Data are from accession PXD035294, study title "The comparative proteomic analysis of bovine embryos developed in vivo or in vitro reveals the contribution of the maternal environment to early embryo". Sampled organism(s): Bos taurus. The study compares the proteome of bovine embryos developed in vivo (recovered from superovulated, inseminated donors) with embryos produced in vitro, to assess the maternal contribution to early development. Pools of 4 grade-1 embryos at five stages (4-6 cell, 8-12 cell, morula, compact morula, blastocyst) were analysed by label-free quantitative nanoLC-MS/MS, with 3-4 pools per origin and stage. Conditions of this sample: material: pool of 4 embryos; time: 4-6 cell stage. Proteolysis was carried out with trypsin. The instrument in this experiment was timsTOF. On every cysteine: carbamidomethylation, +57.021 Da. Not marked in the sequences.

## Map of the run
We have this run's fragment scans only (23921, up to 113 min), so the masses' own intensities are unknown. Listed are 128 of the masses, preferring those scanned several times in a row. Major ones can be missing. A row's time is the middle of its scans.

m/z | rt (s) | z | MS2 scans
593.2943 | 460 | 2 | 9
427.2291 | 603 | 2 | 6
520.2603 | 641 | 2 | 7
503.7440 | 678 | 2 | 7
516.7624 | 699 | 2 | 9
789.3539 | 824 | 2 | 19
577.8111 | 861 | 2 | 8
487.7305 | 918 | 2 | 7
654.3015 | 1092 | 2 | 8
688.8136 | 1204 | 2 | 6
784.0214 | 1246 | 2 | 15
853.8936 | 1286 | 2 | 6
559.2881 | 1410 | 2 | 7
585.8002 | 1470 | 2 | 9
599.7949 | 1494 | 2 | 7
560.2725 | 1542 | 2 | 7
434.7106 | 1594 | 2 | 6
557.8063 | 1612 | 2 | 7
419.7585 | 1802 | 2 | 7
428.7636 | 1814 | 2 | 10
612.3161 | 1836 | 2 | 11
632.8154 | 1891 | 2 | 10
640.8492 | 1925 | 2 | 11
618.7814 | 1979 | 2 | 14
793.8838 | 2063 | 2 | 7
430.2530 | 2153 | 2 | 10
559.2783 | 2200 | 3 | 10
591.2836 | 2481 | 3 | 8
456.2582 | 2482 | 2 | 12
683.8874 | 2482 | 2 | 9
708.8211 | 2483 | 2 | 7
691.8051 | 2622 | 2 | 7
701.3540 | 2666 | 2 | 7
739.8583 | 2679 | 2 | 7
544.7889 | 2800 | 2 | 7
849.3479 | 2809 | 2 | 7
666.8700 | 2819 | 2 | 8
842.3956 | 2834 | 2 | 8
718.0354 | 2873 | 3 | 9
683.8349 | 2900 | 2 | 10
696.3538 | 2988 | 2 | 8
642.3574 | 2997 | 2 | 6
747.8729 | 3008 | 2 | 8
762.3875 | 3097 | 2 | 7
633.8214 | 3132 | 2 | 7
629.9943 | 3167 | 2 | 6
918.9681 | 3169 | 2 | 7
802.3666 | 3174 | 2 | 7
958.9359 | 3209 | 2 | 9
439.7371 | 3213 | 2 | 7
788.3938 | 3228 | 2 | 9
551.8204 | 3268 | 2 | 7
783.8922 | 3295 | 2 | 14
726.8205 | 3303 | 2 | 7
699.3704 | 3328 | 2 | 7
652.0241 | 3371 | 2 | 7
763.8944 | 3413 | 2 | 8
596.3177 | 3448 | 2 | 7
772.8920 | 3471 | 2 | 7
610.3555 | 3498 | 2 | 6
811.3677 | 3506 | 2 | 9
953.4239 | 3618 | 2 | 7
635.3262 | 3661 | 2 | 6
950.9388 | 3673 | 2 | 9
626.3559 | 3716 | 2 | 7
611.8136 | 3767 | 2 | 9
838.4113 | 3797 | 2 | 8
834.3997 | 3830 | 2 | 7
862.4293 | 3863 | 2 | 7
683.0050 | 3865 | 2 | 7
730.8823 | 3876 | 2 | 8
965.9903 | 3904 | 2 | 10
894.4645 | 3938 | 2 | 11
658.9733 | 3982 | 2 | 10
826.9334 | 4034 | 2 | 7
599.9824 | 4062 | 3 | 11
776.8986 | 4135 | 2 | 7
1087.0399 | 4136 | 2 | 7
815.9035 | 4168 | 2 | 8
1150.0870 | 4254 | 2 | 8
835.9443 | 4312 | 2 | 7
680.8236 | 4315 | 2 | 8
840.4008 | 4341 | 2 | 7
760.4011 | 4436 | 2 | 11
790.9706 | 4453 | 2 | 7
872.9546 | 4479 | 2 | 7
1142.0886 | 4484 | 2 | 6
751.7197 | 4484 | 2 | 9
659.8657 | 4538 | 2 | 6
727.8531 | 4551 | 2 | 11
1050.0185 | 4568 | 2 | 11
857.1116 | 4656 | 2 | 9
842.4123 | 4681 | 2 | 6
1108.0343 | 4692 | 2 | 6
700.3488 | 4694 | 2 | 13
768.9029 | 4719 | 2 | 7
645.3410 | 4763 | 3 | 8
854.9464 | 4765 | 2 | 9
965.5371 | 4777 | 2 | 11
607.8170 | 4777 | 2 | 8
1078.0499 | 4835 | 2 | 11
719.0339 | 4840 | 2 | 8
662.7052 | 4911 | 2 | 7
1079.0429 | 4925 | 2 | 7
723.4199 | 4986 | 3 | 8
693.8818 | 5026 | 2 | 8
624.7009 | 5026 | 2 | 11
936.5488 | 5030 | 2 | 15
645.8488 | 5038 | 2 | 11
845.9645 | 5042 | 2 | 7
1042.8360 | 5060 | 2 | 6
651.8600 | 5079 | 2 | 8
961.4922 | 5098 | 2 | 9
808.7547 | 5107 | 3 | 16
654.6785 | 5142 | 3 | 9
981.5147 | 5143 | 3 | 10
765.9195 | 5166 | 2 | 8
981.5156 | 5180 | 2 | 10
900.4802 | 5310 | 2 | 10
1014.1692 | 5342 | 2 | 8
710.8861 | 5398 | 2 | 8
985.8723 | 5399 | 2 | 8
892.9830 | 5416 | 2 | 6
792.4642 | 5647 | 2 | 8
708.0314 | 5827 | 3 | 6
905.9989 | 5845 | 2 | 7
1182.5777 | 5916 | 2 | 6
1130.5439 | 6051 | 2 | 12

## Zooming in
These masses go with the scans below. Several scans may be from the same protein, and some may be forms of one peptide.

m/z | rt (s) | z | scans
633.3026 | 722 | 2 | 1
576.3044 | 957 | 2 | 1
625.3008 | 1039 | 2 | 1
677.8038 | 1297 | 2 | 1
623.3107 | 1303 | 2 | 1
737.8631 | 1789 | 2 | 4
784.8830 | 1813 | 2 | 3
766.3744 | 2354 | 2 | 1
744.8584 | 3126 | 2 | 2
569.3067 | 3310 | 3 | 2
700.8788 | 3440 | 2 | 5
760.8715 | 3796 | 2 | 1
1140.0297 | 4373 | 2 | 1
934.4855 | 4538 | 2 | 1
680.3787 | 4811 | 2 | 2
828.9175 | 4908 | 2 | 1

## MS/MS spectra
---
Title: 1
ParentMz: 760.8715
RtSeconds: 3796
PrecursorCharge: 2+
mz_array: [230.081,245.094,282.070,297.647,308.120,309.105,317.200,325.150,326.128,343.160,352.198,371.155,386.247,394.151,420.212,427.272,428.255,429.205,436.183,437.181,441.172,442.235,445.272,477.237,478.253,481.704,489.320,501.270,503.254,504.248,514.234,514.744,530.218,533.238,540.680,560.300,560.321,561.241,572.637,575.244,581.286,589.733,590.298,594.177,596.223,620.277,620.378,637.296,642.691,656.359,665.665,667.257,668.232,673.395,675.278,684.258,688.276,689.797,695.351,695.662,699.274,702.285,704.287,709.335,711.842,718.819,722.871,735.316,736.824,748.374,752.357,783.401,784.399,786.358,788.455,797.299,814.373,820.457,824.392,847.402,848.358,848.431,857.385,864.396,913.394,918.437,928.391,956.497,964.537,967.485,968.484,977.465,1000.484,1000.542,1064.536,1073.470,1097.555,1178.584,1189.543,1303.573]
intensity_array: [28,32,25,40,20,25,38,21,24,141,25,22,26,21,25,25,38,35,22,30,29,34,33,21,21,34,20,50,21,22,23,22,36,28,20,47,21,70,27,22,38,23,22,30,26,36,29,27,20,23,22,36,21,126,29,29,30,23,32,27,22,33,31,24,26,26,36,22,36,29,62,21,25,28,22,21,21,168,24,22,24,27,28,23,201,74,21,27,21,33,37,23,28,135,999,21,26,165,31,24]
Peak identities:
230.081	b2
245.094	internal-PM(ox)
325.150	b3-H2O
343.160	b3
428.255	y4-NH3
445.272	y4
560.300	y5
581.286	y10-NH3++
637.296	b6-CH4SO
656.359	y6-NH3
673.395	y6
684.258	b6-NH3
695.351	y12-NH3++
752.357	precursor-NH3++
820.457	y7
848.358	b7
967.485	y8
968.484	y8 iso1
1000.542	y9-CH4SO
1064.536	y9
1178.584	y10
1303.573	b11
Possible sequences:
  NDLNPM(ox)FLDQVAK | 99%
Source protein: Phospholipase A-2-activating protein (PLAA, A7Z055)

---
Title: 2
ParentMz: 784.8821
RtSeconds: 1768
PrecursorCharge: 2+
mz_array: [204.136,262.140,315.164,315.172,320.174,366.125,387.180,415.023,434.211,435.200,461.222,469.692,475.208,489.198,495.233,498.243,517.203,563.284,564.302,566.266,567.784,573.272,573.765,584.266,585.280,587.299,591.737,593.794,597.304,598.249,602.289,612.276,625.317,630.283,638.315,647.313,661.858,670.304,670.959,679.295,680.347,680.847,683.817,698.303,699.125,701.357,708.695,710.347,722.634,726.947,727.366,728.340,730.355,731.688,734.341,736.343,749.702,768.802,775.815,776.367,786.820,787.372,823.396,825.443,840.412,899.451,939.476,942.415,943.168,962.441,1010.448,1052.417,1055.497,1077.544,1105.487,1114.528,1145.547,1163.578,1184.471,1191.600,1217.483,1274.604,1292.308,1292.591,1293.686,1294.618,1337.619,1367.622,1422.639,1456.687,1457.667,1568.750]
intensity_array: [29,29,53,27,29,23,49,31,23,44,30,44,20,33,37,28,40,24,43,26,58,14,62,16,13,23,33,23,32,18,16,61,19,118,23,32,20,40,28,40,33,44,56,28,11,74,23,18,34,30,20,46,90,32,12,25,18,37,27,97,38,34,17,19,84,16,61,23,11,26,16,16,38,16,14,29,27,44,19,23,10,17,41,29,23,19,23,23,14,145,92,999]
Peak identities:
204.136	y2
315.164	y3-H2O
517.203	internal-YESH
573.272	y11-H2O++
573.765	y11-NH3++
602.289	a5
612.276	b5-H2O
630.283	b5
670.304	y6
728.340	y13++
776.367	precursor-NH3++
823.396	y8-NH3
840.412	y8
899.451	b8
939.476	y9
1055.497	b10-H2O
1145.547	y11-H2O
1163.578	y11
1274.604	y12-H2O
1292.591	y12
1422.639	b13
1568.750	precursor
Possible sequences:
  IYESHVGISSYEGK | 99%
Source protein: 1,4-alpha-glucan-branching enzyme (GBE1, A0A3Q1MPG8)

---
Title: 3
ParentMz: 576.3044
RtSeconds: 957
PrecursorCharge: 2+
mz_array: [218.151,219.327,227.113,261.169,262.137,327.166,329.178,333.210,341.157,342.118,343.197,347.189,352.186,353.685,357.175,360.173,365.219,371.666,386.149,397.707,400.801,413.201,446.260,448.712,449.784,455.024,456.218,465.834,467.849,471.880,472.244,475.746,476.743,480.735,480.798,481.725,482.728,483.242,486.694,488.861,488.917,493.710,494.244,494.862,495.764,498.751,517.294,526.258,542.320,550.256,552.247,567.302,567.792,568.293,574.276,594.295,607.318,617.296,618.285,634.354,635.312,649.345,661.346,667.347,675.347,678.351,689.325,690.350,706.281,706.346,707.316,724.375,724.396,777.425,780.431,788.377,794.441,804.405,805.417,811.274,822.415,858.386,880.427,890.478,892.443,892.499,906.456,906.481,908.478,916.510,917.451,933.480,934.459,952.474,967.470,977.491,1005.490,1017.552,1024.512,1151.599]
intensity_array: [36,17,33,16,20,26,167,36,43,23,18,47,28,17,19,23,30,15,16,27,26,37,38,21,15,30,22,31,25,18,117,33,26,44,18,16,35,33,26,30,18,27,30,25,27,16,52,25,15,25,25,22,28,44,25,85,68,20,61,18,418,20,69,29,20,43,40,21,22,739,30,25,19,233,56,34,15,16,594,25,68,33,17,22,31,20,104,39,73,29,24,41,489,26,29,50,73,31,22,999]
Peak identities:
218.151	y2
227.113	b2-NH3
329.178	y3-H2O
341.157	b3-H2O
347.189	y3
353.685	b6++
446.260	y4
472.244	b4
494.244	b9-H2O++
517.294	y5
567.302	precursor-H2O++
567.792	precursor-NH3++
607.318	a5
617.296	b5-H2O
618.285	b5-NH3
635.312	b5
678.351	a6
689.325	b6-NH3
706.346	b6
777.425	a7
805.417	b7
890.478	y8-H2O
908.478	y8
917.451	b8-NH3
934.459	b8
977.491	y9-H2O
1005.490	b9
1151.599	precursor
Possible sequences:
  RSDLYAVEAK | 99%
Source protein: a variant or close relative of Omega-amidase NIT2 (NIT2, Q2T9R6)

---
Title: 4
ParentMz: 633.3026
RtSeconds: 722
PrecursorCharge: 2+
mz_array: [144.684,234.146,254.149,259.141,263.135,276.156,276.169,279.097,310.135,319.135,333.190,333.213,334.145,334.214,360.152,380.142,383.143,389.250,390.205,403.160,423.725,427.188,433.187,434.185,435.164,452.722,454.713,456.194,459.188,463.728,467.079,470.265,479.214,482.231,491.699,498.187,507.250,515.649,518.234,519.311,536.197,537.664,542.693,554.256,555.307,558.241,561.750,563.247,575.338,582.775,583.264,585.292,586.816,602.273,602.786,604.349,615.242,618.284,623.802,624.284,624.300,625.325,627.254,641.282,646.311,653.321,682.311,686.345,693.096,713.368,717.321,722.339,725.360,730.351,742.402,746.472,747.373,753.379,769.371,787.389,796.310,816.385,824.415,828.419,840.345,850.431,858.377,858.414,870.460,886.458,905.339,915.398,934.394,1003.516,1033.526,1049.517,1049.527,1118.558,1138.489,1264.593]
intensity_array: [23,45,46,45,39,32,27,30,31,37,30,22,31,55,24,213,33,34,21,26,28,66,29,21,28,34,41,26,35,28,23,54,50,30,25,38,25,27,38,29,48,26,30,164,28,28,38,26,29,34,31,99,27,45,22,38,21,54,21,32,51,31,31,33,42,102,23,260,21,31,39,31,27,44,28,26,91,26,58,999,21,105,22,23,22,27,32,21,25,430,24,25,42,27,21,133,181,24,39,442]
Peak identities:
234.146	y2
279.097	internal-DY
333.213	y3
380.142	b3
470.265	y4
479.214	b4
582.775	y10++
585.292	y5
624.300	precursor-H2O++
686.345	y6
769.371	y7-H2O
787.389	y7
886.458	y8
915.398	b8-H2O
1049.527	y9
Possible sequences:
  TDYVTTDHVSK | 99%
Source protein: Reticulon (RTN4, F1N405)

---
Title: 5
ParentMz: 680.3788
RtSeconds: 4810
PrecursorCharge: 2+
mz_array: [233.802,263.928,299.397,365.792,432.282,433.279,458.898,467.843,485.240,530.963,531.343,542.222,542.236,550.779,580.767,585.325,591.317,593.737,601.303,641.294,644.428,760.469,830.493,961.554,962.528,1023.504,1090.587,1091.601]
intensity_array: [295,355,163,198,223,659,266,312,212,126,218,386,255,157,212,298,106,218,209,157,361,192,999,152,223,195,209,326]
Peak identities:
432.282	y4
531.343	y5
601.303	b6
644.428	y6
830.493	y8
961.554	y9
1090.587	y10
Possible sequences:
  GIVEMADLVAITK | 99%
Source protein: MMAA protein (MMAA, A6QQI8)

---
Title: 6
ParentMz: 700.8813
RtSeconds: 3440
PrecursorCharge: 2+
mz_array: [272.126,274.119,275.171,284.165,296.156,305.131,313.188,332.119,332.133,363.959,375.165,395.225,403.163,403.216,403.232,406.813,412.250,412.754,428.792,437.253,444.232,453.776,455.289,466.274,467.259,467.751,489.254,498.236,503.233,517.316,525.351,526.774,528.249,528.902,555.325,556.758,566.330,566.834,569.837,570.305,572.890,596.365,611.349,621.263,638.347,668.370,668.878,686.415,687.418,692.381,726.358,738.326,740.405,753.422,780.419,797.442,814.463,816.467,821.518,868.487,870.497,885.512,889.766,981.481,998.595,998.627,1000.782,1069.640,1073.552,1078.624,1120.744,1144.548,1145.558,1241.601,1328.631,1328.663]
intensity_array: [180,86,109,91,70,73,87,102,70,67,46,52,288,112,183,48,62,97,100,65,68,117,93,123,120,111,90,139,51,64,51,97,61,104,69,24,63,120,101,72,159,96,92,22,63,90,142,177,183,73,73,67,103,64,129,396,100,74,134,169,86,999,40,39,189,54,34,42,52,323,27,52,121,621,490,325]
Peak identities:
275.171	y3
313.188	internal-IAQ
332.133	b3
403.163	b4
403.232	y4
498.236	b5-H2O
686.415	y7
692.381	precursor-NH3++
797.442	y8-NH3
814.463	y8
868.487	y9-NH3
885.512	y9
998.595	y10
1069.640	y11
Possible sequences:
  MAEAIAQGLIQAGK | 99%
Source protein: Pyrroline-5-carboxylate reductase 3 (PYCR3, Q58D08)

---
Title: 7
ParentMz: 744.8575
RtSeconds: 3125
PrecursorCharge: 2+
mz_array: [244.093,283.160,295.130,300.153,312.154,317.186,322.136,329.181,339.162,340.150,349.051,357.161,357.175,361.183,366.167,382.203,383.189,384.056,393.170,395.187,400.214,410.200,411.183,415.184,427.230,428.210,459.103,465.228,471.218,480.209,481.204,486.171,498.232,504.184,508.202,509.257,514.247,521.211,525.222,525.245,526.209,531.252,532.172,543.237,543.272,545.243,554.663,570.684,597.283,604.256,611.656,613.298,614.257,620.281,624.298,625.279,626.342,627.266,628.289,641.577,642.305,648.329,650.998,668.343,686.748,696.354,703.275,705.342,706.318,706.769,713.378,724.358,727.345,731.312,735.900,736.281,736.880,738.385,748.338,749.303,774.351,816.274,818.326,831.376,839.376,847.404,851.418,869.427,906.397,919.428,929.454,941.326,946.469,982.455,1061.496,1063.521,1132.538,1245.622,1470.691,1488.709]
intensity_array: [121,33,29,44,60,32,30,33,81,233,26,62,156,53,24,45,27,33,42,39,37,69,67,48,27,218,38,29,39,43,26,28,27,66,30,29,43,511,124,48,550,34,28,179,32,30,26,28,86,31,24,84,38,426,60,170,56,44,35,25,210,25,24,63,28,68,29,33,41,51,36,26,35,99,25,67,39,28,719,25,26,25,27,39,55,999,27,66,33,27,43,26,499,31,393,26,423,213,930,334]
Peak identities:
244.093	b2
300.153	internal-DLA
329.181	a3
339.162	b3-H2O
340.150	b3-NH3
357.175	b3
361.183	y3
410.200	b4-H2O
411.183	b4-NH3
415.184	internal-DLAD
428.210	b4
465.228	y8-NH3++
504.184	y4-NH3
521.211	y4
525.222	b5-H2O
526.209	b5-NH3
531.252	y9++
543.237	b5
620.281	y5
624.298	b6-H2O
625.279	b6-NH3
642.305	b6
724.358	b7-NH3
731.312	y6-NH3
748.338	y6
847.404	y7
851.418	b8-H2O
869.427	b8
929.454	y8-NH3
946.469	y8
1061.496	y9
1132.538	y10
1245.622	y11
1488.709	precursor
Possible sequences:
  QDLADVVQVCEGR | 99%
Source protein: Cytoplasmic dynein 1 heavy chain 1 (DYNC1H1, E1BDX8)

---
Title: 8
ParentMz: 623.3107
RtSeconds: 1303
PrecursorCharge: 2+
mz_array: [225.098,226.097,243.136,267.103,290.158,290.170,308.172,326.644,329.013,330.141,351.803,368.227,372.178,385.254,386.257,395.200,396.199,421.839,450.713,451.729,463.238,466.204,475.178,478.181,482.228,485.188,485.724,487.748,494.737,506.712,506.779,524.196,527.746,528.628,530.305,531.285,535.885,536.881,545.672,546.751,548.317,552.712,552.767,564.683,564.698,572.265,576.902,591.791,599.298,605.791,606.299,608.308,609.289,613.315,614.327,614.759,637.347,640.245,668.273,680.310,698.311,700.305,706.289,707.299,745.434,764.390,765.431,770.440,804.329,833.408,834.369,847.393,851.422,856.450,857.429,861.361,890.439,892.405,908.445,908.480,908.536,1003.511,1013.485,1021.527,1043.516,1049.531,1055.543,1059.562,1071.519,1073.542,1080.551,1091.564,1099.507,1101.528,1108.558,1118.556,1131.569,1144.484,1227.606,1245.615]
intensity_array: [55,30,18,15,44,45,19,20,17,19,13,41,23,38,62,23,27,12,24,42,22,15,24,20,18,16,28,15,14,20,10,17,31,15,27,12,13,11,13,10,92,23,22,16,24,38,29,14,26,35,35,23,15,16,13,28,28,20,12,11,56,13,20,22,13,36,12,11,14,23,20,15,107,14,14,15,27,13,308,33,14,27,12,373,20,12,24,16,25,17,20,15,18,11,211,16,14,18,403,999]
Peak identities:
225.098	b2
368.227	y3-NH3
385.254	y3
395.200	b4
530.305	y4-H2O
531.285	y4-NH3
548.317	y4
698.311	b7
764.390	y6
833.408	y7-H2O
851.422	y7
890.439	y8-H2O
908.445	y8
1003.511	y9-H2O
1021.527	y9
1108.558	y10
1245.615	precursor
Possible sequences:
  HSLGSSEYPLR | 99%
Source protein: Galactokinase (GALK1, A6H768)

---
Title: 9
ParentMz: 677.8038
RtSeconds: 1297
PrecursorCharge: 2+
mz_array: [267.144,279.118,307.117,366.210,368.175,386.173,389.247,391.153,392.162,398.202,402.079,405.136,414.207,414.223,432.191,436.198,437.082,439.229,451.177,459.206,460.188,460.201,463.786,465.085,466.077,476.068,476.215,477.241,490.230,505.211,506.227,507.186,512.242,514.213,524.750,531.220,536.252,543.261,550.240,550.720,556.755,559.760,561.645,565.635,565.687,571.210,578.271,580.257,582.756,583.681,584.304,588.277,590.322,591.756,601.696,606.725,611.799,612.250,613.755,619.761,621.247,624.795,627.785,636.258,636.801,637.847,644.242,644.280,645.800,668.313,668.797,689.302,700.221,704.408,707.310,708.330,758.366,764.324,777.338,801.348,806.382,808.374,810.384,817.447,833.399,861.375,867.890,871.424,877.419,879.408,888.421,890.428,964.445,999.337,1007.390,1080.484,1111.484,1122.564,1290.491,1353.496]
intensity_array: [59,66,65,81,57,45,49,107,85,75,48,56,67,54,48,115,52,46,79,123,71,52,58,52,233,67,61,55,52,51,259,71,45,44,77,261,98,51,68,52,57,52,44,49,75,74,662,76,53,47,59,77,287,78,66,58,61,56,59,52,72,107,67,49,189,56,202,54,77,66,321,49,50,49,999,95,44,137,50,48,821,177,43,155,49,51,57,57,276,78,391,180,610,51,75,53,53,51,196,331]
Peak identities:
436.198	y3
460.188	b5-H2O
531.220	b6-H2O
578.271	y5
582.756	y11-H2O++
584.304	b7-CH4SO
591.756	y11++
668.797	precursor-H2O++
689.302	y6-H2O
707.310	y6
777.338	b8
806.382	y7
877.419	y8
964.445	y9
1111.484	y10
Possible sequences:
  ATAM(ox)SAVEAATCR | 99%
Source protein: Pyrroline-5-carboxylate reductase 3 (PYCR3, Q58D08)

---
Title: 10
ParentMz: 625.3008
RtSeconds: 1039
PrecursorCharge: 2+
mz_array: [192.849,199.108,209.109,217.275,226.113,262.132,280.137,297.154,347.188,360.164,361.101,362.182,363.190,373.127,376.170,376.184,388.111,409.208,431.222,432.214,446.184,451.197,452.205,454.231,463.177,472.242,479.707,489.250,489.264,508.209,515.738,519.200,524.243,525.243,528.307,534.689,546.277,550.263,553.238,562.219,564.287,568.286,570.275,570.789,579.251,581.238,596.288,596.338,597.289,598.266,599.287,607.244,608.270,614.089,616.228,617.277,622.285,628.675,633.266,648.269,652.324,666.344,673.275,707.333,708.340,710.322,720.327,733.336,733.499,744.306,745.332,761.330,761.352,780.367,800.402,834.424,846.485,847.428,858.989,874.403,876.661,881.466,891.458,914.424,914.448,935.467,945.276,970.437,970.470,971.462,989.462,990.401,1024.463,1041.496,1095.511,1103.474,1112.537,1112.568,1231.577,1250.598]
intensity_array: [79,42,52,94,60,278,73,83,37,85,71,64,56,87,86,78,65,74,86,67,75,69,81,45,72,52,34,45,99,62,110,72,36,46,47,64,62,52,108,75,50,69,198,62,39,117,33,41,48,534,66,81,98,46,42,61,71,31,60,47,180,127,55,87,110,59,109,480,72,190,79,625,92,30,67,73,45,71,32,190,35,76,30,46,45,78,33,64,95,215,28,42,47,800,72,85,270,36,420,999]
Peak identities:
262.132	b3-H2O
280.137	b3
376.184	y3
451.197	b5
472.242	y4-NH3
489.264	y4
570.275	a6
581.238	b6-NH3
598.266	b6
652.324	y5
733.336	a7
744.306	b7-NH3
761.330	b7
874.403	b8
970.437	b9-H2O
970.470	y8
1024.463	y9-NH3
1041.496	y9
1095.511	y10-NH3
1103.474	b10
1112.537	y10
Possible sequences:
  HAAGNFYINDK | 99%
Source protein: Delta-1-pyrroline-5-carboxylate dehydrogenase, mitochondrial (ALDH4A1, A7YWE4)

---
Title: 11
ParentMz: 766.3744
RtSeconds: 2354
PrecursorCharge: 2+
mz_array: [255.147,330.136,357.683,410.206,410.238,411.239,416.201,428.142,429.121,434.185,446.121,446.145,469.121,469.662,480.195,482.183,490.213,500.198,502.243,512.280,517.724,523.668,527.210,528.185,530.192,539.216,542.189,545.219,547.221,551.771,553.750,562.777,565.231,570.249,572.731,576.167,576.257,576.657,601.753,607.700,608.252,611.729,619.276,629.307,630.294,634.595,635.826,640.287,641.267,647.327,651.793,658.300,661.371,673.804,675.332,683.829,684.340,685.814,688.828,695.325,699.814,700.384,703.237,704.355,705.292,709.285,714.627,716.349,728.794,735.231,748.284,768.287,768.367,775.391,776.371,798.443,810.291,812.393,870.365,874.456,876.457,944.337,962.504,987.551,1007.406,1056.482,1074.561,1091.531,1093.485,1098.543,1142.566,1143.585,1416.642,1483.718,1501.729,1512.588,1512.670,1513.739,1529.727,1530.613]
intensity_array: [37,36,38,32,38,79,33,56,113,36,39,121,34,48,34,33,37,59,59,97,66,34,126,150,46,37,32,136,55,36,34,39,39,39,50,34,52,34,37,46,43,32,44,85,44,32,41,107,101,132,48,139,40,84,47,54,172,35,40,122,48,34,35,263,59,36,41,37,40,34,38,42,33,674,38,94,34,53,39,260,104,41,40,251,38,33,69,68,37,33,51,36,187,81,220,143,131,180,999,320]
Peak identities:
428.142	b4-H2O
429.121	b4-NH3
446.145	b4
527.210	b5-H2O
528.185	b5-NH3
545.219	b5
630.294	y6-NH3
635.826	y13-H2O++
640.287	b6-H2O
641.267	b6-NH3
647.327	y6
658.300	b6
704.355	y7
775.391	y8
874.456	y9
987.551	y10
1056.482	b11
Possible sequences:
  QDSDVLVAGGNIESK | 90%
Source protein: Reticulon (RTN4, F1N405)

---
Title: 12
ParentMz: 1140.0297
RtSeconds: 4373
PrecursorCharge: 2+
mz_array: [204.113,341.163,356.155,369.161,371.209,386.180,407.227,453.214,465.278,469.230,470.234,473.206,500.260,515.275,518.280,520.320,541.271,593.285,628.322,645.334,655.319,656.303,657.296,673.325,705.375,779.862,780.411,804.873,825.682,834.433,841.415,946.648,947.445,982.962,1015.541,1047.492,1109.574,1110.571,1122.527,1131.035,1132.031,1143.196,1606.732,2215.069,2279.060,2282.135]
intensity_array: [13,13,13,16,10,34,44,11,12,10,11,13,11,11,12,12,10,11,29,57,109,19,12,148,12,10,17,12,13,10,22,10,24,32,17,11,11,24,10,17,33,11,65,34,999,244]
Peak identities:
386.180	b3
407.227	y3
473.206	b4
645.334	a6
655.319	b6-H2O
656.303	b6-NH3
673.325	b6
834.433	y7
841.415	b8
947.445	y17++
982.962	y18++
1606.732	y14
2279.060	precursor
Possible sequences:
  WQASSLPADDLCTENAIM(ox)LK | 90%
Source protein: Cytoplasmic dynein 1 heavy chain 1 (DYNC1H1, E1BDX8)

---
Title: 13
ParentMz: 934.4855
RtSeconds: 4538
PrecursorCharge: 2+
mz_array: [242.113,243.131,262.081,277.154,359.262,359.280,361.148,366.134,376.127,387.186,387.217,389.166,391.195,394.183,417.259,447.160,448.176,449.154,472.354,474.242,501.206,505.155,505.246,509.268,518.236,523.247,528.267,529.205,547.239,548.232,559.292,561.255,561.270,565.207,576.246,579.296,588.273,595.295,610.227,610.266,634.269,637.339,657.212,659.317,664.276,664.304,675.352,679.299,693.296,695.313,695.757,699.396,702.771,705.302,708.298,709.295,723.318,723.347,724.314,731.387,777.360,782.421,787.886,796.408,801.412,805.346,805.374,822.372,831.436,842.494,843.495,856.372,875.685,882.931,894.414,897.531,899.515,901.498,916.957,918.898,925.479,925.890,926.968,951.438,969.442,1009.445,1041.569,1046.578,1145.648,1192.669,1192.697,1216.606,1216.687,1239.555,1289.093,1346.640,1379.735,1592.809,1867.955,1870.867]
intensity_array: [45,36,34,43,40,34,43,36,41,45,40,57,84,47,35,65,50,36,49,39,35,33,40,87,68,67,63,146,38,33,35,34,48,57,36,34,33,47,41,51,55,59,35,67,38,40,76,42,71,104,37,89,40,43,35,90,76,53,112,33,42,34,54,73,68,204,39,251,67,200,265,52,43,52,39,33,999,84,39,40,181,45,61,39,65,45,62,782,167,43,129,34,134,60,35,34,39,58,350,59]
Peak identities:
277.154	b2
359.262	y3
376.127	internal-NTC
387.186	internal-DGTL
391.195	b3
447.160	internal-NTCA
472.354	y4
634.269	b5-H2O
695.313	a6
705.302	b6-H2O
723.318	b6
787.886	y15-NH3++
796.408	y15++
805.346	b7-NH3
822.372	b7
842.494	y8
899.515	y9
925.479	precursor-H2O++
951.438	b8-H2O
969.442	b8
1009.445	b9-NH3
1046.578	y10
1145.648	y11
1216.687	y12
1867.955	precursor
Possible sequences:
  LYNTCAVFGPDGTLLVK | 99%
Source protein: Omega-amidase NIT2 (NIT2, Q2T9R6)

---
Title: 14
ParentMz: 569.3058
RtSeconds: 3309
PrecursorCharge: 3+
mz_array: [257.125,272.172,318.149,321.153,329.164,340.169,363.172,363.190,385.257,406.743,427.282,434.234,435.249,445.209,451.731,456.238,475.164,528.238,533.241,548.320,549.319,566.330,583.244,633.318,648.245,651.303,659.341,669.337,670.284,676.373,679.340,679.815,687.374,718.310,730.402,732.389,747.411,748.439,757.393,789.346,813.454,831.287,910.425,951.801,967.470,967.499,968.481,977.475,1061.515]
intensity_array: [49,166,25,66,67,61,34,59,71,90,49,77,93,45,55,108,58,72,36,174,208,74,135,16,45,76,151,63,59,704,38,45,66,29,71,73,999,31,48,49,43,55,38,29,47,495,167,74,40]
Peak identities: none made
Possible sequences: no reliable match

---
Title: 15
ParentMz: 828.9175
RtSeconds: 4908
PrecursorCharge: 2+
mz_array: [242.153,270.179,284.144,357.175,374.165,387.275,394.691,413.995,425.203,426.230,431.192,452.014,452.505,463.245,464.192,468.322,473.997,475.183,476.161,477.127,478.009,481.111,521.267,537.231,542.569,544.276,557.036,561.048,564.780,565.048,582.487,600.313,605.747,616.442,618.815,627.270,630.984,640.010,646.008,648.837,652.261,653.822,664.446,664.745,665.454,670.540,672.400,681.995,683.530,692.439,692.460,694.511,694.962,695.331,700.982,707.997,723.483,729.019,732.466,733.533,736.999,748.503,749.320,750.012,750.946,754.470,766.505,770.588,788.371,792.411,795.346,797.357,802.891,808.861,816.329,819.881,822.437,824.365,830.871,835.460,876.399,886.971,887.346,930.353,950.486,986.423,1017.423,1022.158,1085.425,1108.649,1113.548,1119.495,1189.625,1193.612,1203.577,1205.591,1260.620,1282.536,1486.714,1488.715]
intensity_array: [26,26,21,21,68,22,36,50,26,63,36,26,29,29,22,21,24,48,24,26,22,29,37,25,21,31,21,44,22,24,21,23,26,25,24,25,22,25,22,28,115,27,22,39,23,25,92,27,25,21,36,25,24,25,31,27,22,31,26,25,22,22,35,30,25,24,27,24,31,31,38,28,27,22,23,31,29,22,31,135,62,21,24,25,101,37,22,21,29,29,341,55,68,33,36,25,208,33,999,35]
Peak identities:
387.275	y3
537.231	internal-PEFY
544.276	b5
652.261	internal-PEFYD
672.400	y6
695.331	y11++
835.460	y7
950.486	y8
1113.548	y9
1260.620	y10
1486.714	y12
Possible sequences:
  GIPEFYDYDVALVR | 99%
Source protein: Complement factor B (CFB, P81187)

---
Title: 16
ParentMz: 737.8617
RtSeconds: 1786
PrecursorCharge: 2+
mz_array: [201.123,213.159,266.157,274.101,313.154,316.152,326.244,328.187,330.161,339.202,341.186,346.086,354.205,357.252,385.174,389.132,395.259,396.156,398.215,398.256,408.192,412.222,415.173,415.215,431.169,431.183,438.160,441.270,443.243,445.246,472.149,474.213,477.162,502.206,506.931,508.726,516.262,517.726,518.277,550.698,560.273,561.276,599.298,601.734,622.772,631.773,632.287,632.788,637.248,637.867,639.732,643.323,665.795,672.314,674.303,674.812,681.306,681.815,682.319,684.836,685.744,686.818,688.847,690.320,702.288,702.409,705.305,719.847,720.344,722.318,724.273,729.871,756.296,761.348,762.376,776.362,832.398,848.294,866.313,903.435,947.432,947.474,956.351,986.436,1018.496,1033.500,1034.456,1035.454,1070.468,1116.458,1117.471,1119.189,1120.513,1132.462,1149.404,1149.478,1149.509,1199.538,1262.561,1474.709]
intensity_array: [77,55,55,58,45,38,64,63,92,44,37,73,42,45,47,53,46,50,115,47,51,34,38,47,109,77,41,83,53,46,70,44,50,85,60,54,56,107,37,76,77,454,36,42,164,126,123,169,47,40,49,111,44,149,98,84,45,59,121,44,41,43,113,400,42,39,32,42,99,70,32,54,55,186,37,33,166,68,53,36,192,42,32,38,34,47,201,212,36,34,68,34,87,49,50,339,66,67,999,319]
Peak identities:
213.159	b2
274.101	internal-SDA
316.152	internal-LDS
326.244	b3
328.187	internal-VLD
341.186	y3
389.132	internal-DSDA
398.215	y4
408.192	y8-NH3++
415.173	internal-YGGH
415.215	internal-VLDS
441.270	b4
474.213	y9++
508.726	y10-H2O++
517.726	y10++
561.276	y5
622.772	y12-H2O++
643.323	b6
672.314	y6-H2O
690.320	y6
761.348	y7
832.398	y8
947.432	y9
1034.456	y10
1035.454	y10 iso1
1132.462	y11-NH3
1149.478	y11
1262.561	y12
1474.709	precursor
Possible sequences:
  IVLDSDAAEYGGHK | 99%
Source protein: 1,4-alpha-glucan-branching enzyme (GBE1, A0A3Q1MPG8)

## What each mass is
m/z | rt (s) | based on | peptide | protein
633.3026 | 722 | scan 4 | TDYVTTDHVSK | RTN4
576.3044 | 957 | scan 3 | RSDLYAVEAK | a variant or close relative of NIT2
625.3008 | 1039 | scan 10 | HAAGNFYINDK | ALDH4A1
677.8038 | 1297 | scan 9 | ATAM(ox)SAVEAATCR | PYCR3
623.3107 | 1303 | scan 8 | HSLGSSEYPLR | GALK1
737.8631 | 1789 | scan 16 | IVLDSDAAEYGGHK | GBE1
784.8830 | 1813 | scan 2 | IYESHVGISSYEGK | GBE1
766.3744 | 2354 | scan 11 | QDSDVLVAGGNIESK | RTN4
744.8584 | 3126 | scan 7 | QDLADVVQVCEGR | DYNC1H1
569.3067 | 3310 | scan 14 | not assigned | -
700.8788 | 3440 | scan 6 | MAEAIAQGLIQAGK | PYCR3
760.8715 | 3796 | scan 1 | NDLNPM(ox)FLDQVAK | PLAA
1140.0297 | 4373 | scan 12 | WQASSLPADDLCTENAIM(ox)LK | DYNC1H1
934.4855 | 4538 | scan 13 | LYNTCAVFGPDGTLLVK | NIT2
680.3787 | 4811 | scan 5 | GIVEMADLVAITK | MMAA
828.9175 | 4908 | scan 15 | GIPEFYDYDVALVR | CFB

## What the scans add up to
- Scans 2 and 16: 2 peptides of 1,4-alpha-glucan-branching enzyme (GBE1, A0A3Q1MPG8). These scans cover residues 202-215 and 651-664 of its 705 residues.
- Scans 3 and 13: 2 peptides of Omega-amidase NIT2 (NIT2, Q2T9R6) or of its close relatives.
- Scans 4 and 11: 2 peptides of Reticulon (RTN4, F1N405). These scans cover residues 410-424 and 535-545 of its 1230 residues.
- Scans 6 and 9: 2 peptides of Pyrroline-5-carboxylate reductase 3 (PYCR3, Q58D08). These scans cover residues 21-34 and 257-269 of its 308 residues.
- Scans 7 and 12: 2 peptides of Cytoplasmic dynein 1 heavy chain 1 (DYNC1H1, E1BDX8). These scans cover residues 3587-3606 and 4454-4466 of its 4671 residues.